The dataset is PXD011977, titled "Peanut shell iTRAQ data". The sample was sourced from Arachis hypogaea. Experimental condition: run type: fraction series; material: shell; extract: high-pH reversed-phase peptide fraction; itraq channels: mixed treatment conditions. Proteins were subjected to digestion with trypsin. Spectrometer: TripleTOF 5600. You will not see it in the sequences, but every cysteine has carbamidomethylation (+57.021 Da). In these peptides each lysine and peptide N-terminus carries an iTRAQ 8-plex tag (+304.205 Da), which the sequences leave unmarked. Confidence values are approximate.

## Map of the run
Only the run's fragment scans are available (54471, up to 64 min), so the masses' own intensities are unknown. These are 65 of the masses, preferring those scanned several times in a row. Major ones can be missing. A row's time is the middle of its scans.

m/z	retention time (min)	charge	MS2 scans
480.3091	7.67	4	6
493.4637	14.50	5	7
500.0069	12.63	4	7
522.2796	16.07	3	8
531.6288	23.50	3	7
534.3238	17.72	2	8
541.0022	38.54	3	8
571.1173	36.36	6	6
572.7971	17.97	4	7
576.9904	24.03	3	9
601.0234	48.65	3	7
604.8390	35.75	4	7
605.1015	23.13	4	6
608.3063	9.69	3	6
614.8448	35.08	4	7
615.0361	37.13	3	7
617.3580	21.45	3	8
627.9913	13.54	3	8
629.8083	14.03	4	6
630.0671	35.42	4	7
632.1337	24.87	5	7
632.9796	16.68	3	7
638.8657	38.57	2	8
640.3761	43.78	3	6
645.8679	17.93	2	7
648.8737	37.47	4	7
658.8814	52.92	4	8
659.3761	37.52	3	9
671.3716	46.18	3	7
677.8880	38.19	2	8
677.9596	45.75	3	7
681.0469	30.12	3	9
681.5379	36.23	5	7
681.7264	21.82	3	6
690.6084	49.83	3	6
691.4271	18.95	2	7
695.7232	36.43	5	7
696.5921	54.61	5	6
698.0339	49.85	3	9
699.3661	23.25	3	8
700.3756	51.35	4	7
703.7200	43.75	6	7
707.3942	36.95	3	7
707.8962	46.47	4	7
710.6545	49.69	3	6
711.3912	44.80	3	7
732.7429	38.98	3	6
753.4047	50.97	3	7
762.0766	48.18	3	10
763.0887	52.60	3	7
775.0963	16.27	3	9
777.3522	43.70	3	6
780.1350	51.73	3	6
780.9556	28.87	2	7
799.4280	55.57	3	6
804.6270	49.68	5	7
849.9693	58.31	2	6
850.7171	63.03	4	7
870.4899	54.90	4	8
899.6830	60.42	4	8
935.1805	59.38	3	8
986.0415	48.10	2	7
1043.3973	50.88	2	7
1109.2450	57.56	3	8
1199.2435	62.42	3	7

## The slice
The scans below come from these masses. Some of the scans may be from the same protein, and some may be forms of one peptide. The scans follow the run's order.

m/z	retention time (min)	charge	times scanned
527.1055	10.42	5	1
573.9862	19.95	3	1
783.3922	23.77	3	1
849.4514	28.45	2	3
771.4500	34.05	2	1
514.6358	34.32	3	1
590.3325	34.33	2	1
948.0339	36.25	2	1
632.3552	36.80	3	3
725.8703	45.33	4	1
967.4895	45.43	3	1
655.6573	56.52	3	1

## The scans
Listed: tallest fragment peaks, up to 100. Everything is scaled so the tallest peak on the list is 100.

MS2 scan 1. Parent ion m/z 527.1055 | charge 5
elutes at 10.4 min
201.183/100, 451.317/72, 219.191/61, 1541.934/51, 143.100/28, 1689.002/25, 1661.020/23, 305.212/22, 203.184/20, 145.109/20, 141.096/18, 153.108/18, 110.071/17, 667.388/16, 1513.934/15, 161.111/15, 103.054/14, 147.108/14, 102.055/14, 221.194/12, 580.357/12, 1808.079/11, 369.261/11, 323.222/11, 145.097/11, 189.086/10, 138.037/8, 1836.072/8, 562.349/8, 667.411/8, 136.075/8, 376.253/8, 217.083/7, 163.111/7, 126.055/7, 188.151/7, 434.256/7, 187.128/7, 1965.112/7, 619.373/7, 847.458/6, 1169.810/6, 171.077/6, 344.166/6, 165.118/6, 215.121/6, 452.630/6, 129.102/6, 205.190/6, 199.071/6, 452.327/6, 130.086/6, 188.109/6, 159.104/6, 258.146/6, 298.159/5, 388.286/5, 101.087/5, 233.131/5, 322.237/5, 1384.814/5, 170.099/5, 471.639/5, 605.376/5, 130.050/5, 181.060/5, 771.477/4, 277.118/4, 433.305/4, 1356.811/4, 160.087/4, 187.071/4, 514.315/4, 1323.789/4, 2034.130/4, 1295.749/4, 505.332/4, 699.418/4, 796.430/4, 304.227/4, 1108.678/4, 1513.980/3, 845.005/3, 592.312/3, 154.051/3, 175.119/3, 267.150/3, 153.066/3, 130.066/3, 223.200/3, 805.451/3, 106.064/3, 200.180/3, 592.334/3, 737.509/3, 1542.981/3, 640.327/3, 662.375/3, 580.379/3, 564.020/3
Labelled peaks: 451.317: y1, 580.357: y2, 667.388: y3, 796.430: y4, 737.509: b1, 369.261: b1++, 1169.810: b2, 452.630: b4+++, 471.639: b5+++, 1541.934: b6, 771.477: b6++, 1689.002: b7, 845.005: b7++, 1836.072: b8, 1965.112: b9, 433.305: y1-H2O, 562.349: y2-H2O, 2034.130: b10-H2O, 1513.934: a6, 1808.079: a8, 619.373: KGE internal, 102.055: immonium E, 305.212: whole tag
Best candidate: KKGEGEFFESEK - 99%
Protein: 60S ribosomal protein L6 (Ahy_B06g084108, A0A444YQZ9)

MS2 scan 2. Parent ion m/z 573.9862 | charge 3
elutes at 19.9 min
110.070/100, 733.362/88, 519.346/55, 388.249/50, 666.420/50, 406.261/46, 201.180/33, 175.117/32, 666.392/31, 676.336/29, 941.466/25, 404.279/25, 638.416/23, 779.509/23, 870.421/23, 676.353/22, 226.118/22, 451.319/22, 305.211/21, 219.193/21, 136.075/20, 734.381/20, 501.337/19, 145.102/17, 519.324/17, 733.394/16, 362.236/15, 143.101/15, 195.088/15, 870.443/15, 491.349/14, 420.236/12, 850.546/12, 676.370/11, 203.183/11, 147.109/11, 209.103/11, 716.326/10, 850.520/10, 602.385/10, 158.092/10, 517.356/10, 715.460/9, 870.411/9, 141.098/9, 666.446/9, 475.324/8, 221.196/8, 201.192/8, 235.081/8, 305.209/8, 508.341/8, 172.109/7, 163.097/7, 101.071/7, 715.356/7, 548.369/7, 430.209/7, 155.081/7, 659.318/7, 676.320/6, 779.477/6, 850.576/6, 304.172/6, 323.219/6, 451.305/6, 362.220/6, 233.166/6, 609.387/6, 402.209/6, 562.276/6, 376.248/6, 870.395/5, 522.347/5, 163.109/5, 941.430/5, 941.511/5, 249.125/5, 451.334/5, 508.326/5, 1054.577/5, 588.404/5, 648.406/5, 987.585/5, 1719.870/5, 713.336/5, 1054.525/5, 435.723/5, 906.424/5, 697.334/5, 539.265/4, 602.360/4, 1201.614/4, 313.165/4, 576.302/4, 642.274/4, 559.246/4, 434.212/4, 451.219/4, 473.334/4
Labelled peaks: 175.117: y1, 226.118: y3++, 676.336: y5, 733.362: y6, 870.421: y7, 435.723: y7++, 941.466: y8, 1054.525: y9, 1201.614: y10, 406.261: b1, 519.346: b2, 666.420: b3, 779.509: b4, 850.546: b5, 987.585: b6, 158.092: y1-NH3, 434.212: y3-NH3, 659.318: y5-NH3, 715.356: y6-H2O, 716.326: y6-NH3, 501.337: b2-H2O, 648.406: b3-H2O, 491.349: a2, 638.416: a3, 155.081: GP internal, 195.088: HG internal, 209.103: AH internal, 430.209: GPQF internal, 101.071: immonium Q, 110.070: immonium H, 305.211: whole tag
Best candidate: TIFIAHGPQFER - 99%
Protein: Uncharacterized protein (Ahy_A05g023369, A0A445D3G2)

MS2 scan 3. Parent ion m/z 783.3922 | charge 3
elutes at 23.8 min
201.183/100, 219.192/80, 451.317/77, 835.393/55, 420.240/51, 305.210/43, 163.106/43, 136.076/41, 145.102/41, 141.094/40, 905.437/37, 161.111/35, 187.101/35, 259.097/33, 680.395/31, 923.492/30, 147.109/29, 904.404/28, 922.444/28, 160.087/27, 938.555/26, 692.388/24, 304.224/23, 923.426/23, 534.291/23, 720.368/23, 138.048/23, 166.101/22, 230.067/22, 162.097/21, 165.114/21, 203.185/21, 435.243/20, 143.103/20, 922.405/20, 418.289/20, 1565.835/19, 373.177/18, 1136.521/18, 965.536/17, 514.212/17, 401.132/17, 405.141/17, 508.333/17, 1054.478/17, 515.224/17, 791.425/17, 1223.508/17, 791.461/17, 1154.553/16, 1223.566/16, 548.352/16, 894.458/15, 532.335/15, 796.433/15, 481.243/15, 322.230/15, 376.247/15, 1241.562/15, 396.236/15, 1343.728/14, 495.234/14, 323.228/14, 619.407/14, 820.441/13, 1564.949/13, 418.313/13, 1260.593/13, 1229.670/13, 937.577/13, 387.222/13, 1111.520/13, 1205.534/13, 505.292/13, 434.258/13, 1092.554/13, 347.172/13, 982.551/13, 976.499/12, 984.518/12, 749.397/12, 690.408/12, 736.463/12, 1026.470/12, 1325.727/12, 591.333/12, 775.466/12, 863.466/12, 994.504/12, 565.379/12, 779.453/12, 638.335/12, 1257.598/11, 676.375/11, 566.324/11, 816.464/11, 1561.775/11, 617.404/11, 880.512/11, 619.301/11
Labelled peaks: 451.317: y1, 680.395: y3, 923.492: y5, 994.504: y6, 420.240: b1, 534.291: b2, 720.368: b3, 835.393: b4, 922.405: b5, 1241.562: b8, 791.425: y4-NH3, 976.499: y6-H2O, 904.404: b5-H2O, 1136.521: b7-H2O, 1223.508: b8-H2O
Best candidate: DNWDSMTSLADQNDK - 90%
Protein: Alpha-galactosidase (Ahy_B05g074294, A0A444YYF7)

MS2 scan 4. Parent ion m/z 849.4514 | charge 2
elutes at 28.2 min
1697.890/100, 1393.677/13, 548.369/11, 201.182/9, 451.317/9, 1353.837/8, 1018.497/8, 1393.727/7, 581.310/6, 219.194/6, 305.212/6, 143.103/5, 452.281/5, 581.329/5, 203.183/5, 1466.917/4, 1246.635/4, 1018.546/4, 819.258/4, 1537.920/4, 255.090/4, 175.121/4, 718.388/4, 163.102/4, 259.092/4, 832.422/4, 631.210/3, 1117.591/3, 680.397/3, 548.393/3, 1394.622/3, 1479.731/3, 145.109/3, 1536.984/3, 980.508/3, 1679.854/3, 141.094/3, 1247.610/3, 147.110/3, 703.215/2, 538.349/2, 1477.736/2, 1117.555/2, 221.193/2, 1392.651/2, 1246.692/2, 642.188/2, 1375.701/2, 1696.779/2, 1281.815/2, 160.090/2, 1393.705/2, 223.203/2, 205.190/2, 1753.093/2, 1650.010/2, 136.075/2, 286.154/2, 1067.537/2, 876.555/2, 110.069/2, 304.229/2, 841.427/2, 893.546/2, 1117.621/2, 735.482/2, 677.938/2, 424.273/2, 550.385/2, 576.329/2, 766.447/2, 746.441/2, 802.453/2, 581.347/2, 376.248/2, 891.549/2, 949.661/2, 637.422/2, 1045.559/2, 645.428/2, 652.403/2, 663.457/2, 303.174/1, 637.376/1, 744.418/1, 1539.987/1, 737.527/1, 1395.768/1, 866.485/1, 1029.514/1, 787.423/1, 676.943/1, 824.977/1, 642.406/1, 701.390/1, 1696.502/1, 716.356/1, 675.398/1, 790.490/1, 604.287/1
Labelled peaks: 175.121: y1, 303.174: y2, 718.388: y6, 832.422: y7, 1018.497: y8, 1117.591: y9, 1246.635: y10, 452.281: b1, 581.329: b2, 680.397: b3, 866.485: b4, 980.508: b5, 1067.537: b6, 286.154: y2-NH3, 652.403: a3, 1697.890: precursor, 305.212: whole tag
Best candidate: FEVWNSSQLQR - 90%
Protein: acylaminoacyl-peptidase (Ahy_B02g060597, A0A445AJ02)

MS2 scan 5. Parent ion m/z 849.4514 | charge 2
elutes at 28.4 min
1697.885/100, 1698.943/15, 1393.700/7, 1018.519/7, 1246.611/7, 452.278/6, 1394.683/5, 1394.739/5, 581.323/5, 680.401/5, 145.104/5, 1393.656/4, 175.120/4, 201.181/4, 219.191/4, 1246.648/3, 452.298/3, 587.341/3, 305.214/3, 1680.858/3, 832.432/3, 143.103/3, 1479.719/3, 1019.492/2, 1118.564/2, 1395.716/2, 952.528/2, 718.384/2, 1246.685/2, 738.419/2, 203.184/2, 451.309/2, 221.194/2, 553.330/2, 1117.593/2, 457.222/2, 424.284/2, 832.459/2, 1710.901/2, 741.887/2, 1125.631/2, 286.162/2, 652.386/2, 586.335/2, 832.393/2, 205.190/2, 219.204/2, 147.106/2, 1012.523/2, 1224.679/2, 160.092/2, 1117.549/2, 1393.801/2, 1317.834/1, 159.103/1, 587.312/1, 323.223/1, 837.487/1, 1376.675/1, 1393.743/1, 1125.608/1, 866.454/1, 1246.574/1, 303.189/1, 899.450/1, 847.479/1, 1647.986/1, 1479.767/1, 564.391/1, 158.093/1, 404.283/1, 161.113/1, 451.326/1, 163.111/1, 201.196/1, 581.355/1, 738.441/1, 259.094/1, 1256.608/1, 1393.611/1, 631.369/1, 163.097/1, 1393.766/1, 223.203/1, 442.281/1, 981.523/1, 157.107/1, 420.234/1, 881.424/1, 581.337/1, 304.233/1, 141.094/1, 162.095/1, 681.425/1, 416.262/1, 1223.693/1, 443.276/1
Same precursor as scan 4 and at about the same time. Recurring here: scan 4's b2, b3, y1, y6, y7, y8, y9 and y10.
Labelled peaks: 175.120: y1, 416.262: y3, 718.384: y6, 832.432: y7, 1018.519: y8, 1117.593: y9, 1246.611: y10, 452.278: b1, 581.323: b2, 680.401: b3, 1395.716: b9, 157.107: y1-H2O, 158.093: y1-NH3, 424.284: a1, 553.330: a2, 652.386: a3, 1697.885: precursor, 305.214: whole tag
Best candidate: FEVWNSSQLQR - 99%
Protein: acylaminoacyl-peptidase (Ahy_B02g060597, A0A445AJ02)

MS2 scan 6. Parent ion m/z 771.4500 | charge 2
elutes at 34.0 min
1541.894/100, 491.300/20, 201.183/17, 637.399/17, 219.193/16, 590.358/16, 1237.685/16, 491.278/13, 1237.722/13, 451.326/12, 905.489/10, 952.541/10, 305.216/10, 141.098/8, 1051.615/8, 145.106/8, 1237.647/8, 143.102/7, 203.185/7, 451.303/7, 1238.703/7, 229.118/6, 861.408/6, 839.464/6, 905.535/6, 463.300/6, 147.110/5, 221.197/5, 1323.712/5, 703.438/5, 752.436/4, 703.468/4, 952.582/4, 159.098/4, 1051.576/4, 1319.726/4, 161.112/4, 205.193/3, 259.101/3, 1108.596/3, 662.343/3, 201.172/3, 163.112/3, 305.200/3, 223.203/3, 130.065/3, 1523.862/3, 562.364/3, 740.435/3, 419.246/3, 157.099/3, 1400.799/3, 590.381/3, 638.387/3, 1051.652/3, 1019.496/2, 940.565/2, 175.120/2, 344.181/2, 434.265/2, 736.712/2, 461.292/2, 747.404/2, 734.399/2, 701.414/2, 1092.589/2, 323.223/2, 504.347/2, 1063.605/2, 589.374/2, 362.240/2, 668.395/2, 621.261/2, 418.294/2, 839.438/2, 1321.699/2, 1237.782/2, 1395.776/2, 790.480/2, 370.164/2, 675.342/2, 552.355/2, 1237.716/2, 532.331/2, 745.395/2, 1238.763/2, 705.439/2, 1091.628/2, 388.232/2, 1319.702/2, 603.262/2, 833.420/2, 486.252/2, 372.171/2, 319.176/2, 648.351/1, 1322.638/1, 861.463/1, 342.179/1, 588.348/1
Labelled peaks: 451.326: y1, 637.399: y2, 752.436: y3, 839.464: y4, 952.541: y5, 1051.615: y6, 491.300: b1, 590.358: b2, 703.438: b3, 790.480: b4, 905.489: b5, 463.300: a1, 562.364: a2, 1541.894: precursor, 305.216: whole tag
Best candidate: WVLSDWK - 99%
Protein: Calreticulin (Ahy_B03g068215, A0A445A8Z7)

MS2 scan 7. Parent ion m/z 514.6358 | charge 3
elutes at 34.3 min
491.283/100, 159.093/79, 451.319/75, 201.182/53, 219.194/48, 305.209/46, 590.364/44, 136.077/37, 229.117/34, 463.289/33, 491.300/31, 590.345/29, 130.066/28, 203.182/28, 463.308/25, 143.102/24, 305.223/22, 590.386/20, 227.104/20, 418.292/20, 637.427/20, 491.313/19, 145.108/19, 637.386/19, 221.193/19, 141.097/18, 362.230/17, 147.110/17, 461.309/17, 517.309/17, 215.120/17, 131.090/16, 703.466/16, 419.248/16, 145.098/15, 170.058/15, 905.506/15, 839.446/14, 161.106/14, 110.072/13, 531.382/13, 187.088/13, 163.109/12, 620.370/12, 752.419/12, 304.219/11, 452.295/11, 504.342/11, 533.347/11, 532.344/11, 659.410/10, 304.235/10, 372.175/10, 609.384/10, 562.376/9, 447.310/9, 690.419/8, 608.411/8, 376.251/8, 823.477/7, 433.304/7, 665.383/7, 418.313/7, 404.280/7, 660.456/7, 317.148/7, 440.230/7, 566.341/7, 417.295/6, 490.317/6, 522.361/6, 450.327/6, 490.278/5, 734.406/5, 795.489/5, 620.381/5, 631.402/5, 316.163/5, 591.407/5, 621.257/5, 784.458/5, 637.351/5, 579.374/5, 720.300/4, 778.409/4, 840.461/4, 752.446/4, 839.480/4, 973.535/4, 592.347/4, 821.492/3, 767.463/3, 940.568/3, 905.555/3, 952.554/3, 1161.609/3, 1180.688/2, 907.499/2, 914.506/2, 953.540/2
The same neutral mass as scan 6, in a different charge state and at about the same time. The peaks in common include that scan's b1, b2, b5, y1, y2, y3, y4 and y5.
Labelled peaks: 451.319: y1, 637.386: y2, 752.419: y3, 839.446: y4, 952.554: y5, 491.300: b1, 590.364: b2, 905.506: b5, 620.370: y2-NH3, 734.406: y3-H2O, 517.309: y6-H2O++, 463.289: a1, 562.376: a2, 159.093: immonium W
Best candidate: WVLSDWK - 98%
Protein: Calreticulin (Ahy_B03g068215, A0A445A8Z7)

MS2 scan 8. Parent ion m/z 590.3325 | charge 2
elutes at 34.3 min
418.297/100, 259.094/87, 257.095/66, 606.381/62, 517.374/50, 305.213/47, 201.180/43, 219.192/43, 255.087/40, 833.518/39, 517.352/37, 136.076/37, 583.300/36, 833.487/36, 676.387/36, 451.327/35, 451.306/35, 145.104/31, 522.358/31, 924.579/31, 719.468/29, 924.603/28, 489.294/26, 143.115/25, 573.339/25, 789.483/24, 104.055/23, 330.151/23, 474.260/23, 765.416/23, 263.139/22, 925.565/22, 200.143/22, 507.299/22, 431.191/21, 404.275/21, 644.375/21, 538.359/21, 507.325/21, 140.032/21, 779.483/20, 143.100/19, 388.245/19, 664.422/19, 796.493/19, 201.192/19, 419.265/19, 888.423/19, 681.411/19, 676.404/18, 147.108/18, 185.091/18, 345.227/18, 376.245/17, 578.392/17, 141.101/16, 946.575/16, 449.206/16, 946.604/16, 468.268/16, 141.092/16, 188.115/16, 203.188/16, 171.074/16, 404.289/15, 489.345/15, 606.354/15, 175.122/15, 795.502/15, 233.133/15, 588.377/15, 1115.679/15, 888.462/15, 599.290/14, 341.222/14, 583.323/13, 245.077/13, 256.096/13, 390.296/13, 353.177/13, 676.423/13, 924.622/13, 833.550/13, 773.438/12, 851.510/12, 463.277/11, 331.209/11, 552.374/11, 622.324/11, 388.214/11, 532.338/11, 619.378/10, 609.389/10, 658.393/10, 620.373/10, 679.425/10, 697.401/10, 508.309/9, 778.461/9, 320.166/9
Labelled peaks: none
Best candidate: no reliable match

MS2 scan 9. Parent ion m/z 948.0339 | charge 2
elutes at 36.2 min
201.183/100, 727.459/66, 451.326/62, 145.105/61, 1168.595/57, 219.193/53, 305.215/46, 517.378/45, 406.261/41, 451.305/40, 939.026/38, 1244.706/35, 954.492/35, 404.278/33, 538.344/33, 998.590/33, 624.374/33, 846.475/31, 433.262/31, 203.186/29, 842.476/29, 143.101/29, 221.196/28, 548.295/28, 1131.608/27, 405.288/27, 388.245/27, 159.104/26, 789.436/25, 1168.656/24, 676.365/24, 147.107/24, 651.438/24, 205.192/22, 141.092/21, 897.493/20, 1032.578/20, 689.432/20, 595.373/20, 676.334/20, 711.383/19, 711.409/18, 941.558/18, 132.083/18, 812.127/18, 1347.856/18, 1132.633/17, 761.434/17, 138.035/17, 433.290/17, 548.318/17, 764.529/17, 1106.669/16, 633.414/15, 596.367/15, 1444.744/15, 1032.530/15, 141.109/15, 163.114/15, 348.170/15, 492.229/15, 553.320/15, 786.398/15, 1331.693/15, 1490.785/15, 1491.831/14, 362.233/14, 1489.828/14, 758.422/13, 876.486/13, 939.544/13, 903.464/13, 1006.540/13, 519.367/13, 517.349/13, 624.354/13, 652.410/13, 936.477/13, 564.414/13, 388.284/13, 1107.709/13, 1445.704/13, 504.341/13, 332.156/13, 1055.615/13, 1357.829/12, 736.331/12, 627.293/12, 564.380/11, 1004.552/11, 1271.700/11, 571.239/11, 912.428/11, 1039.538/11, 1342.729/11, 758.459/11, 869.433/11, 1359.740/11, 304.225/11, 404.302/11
Labelled peaks: 451.326: y1, 727.459: y3, 842.476: y4, 941.558: y5, 998.590: y6, 1271.700: y8, 1342.729: y9, 1489.828: y10, 406.261: b1, 553.320: b2, 624.374: b3, 711.409: b4, 897.493: b5, 954.492: b6, 1168.595: b8, 1444.744: b10, 936.477: b6-H2O, 596.367: a3, 939.026: precursor-H2O++, 305.215: whole tag
Best candidate: TFASWGVDYLK - 99%
Protein: Alpha-galactosidase (Ahy_B05g074294, A0A444YYF7)

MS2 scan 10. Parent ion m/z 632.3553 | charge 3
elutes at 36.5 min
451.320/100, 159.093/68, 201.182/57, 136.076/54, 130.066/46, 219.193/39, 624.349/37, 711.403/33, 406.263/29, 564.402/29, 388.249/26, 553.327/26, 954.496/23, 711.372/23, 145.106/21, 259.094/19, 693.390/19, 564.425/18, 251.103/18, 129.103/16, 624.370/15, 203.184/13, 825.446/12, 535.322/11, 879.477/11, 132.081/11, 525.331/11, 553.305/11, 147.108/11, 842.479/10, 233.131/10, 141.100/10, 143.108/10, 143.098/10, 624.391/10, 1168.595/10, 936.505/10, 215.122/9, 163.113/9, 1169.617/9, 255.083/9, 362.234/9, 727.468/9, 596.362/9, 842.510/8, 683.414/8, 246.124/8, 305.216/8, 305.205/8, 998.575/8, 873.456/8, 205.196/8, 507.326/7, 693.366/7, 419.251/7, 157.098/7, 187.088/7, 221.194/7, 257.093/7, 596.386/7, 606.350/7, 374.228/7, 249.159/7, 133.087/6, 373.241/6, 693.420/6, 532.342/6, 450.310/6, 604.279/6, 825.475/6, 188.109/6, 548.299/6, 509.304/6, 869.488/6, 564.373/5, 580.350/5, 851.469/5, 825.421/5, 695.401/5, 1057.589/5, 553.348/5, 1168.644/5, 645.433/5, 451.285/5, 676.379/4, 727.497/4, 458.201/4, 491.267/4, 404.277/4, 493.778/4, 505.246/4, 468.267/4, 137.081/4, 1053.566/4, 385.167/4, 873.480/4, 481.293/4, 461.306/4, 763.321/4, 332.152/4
Same neutral mass as scan 9, in a different charge state and at about the same time. The peaks in common include scan 9's b3, b4, b6, b8, y1, y3, y4 and y6.
Labelled peaks: 451.320: y1, 564.402: y2, 727.468: y3, 842.479: y4, 998.575: y6, 406.263: b1, 553.327: b2, 624.370: b3, 711.403: b4, 954.496: b6, 1053.566: b7, 1168.595: b8, 825.475: y4-NH3, 535.322: b2-H2O, 606.350: b3-H2O, 693.390: b4-H2O, 879.477: b5-H2O, 936.505: b6-H2O, 525.331: a2, 596.362: a3, 458.201: WGVD internal, 136.076: immonium Y, 159.093: immonium W, 137.081: immonium Y iso1
Best candidate: TFASWGVDYLK - 99%
Protein: Alpha-galactosidase (Ahy_B05g074294, A0A444YYF7)

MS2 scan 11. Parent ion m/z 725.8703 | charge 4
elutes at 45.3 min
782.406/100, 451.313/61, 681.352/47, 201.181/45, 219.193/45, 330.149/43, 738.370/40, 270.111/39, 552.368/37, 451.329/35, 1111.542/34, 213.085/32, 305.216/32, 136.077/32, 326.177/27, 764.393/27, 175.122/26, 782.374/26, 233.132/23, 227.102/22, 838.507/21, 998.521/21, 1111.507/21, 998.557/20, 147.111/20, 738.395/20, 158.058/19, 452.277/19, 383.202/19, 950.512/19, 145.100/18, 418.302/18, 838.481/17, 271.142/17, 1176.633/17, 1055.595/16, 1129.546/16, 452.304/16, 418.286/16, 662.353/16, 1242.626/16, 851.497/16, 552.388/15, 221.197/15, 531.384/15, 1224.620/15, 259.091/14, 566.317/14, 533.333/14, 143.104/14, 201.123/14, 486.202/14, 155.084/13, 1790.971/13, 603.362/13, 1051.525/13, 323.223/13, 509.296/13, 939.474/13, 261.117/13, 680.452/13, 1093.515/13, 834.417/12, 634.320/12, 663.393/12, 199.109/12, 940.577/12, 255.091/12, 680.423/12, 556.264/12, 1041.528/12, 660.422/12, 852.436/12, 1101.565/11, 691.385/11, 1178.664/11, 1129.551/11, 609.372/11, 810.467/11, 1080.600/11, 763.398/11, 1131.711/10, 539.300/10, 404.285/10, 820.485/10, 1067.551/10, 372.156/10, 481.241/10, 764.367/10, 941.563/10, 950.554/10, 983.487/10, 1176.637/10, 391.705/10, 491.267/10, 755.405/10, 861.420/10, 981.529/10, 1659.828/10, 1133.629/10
Labelled peaks: 451.313: y1, 552.368: y2, 680.423: y3, 838.481: y5, 998.521: y6, 662.353: y9++, 764.393: y11++, 452.277: b1, 509.296: b2, 566.317: b3, 681.352: b4, 782.406: b5, 1129.546: b8, 1242.626: b9, 663.393: y3-NH3, 820.485: y5-H2O, 1051.525: y16-NH3++, 1101.565: y17-H2O++, 1111.542: b8-H2O, 1224.620: b9-H2O, 486.202: PDIC internal, 136.077: immonium Y
Best candidate: FGGDTPYSLMFGPDICGTQTK - 99%
Protein: Calreticulin (Ahy_B03g068215, A0A445A8Z7)

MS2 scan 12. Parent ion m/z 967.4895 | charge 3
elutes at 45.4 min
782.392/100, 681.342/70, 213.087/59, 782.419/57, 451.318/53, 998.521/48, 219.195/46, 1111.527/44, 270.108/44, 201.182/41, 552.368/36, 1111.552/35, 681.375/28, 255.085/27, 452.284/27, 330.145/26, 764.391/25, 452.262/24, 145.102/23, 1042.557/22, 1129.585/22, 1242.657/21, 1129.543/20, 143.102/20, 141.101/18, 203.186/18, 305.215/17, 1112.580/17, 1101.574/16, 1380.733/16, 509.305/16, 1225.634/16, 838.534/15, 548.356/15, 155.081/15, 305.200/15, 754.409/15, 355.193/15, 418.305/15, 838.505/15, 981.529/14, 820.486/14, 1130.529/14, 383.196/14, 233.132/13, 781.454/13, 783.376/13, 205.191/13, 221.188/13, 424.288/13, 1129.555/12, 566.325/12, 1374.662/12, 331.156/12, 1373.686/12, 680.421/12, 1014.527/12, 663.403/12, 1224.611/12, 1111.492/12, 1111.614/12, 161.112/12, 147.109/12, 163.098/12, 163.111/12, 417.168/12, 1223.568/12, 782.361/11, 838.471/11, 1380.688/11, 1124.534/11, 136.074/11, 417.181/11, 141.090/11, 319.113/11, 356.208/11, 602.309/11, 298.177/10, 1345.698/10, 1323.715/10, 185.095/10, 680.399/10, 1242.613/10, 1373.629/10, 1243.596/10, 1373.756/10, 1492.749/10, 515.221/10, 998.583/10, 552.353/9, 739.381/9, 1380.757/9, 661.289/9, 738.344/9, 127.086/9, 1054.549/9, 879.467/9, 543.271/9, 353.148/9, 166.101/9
Same neutral mass as scan 11, in a different charge state and at about the same time. Shared peaks include that scan's b5, b8, b9, y1, y2, y3, y6 and y11++.
Labelled peaks: 451.318: y1, 552.368: y2, 680.421: y3, 838.505: y5, 998.521: y6, 1111.614: y7, 1380.688: y10, 764.391: y11++, 452.284: b1, 509.305: b2, 566.325: b3, 681.342: b4, 782.392: b5, 879.467: b6, 1129.543: b8, 1242.613: b9, 1373.686: b10, 663.403: y3-NH3, 820.486: y5-H2O, 1111.527: b8-H2O, 1224.611: b9-H2O, 424.288: a1, 270.108: GPD internal, 136.074: immonium Y, 305.215: whole tag
Best candidate: FGGDTPYSLMFGPDICGTQTK - 99%
Protein: Calreticulin (Ahy_B03g068215, A0A445A8Z7)

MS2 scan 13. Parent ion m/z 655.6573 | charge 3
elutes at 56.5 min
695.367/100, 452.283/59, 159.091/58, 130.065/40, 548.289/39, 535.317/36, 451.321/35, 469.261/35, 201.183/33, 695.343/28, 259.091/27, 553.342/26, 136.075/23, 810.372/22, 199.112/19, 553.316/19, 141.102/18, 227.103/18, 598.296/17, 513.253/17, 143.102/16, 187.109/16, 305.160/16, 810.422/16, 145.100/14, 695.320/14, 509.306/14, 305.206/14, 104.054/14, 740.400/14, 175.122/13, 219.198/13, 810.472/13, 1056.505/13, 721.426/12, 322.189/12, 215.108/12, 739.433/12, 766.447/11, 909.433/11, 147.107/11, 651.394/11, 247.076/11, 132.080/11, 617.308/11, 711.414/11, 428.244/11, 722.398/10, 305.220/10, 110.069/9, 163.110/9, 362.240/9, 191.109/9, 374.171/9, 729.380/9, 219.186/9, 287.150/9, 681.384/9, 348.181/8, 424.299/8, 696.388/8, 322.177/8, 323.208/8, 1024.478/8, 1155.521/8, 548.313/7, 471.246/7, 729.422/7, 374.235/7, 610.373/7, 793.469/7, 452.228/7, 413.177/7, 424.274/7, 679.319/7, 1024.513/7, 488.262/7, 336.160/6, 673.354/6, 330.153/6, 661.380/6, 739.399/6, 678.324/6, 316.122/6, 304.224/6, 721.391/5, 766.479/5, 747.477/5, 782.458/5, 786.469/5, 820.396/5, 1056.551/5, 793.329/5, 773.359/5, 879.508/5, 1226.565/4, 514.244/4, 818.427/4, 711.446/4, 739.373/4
Labelled peaks: 322.189: y2, 469.261: y3, 598.296: y4, 695.343: y5, 348.181: y5++, 810.372: y6, 909.433: y7, 1024.478: y8, 1155.521: y9, 1226.565: y10, 452.283: b1, 739.399: b3, 1056.505: b6, 305.160: y2-NH3, 452.228: y3-NH3, 678.324: y5-NH3, 535.317: b2-H2O, 721.391: b3-H2O, 711.414: a3, 374.171: PEF internal, 104.054: immonium M, 159.091: immonium W
Best candidate: FTWAMDVDPEFRF - 99%
Protein: DNA topoisomerase I (Ahy_B03g067547, A0A445A7E6)

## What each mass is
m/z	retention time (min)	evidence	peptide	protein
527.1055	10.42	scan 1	KKGEGEFFESEK	60S ribosomal protein L6 (A0A444YQZ9)
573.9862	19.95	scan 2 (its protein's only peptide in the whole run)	TIFIAHGPQFER	Uncharacterized protein (A0A445D3G2) (rests on one peptide)
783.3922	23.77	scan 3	DNWDSMTSLADQNDK	Alpha-galactosidase (A0A444YYF7)
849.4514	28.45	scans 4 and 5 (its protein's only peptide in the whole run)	FEVWNSSQLQR	acylaminoacyl-peptidase (A0A445AJ02) (rests on one peptide)
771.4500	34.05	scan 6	WVLSDWK	Calreticulin (A0A445A8Z7)
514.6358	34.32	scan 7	WVLSDWK	Calreticulin (A0A445A8Z7)
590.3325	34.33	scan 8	not assigned	-
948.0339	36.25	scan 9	TFASWGVDYLK	Alpha-galactosidase (A0A444YYF7)
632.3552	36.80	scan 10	TFASWGVDYLK	Alpha-galactosidase (A0A444YYF7)
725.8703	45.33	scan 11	FGGDTPYSLMFGPDICGTQTK	Calreticulin (A0A445A8Z7)
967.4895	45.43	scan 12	FGGDTPYSLMFGPDICGTQTK	Calreticulin (A0A445A8Z7)
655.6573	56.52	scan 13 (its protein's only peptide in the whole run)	FTWAMDVDPEFRF	DNA topoisomerase I (A0A445A7E6) (rests on one peptide)

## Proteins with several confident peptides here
- Scans 3, 9 and 10: 2 peptides of Alpha-galactosidase (Ahy_B05g074294, A0A444YYF7). These scans cover residues 160-170 and 230-244 of its 405 residues.
- Scans 6, 7, 11 and 12: 2 peptides of Calreticulin (Ahy_B03g068215, A0A445A8Z7). These scans cover residues 46-52 and 133-153 of its 447 residues.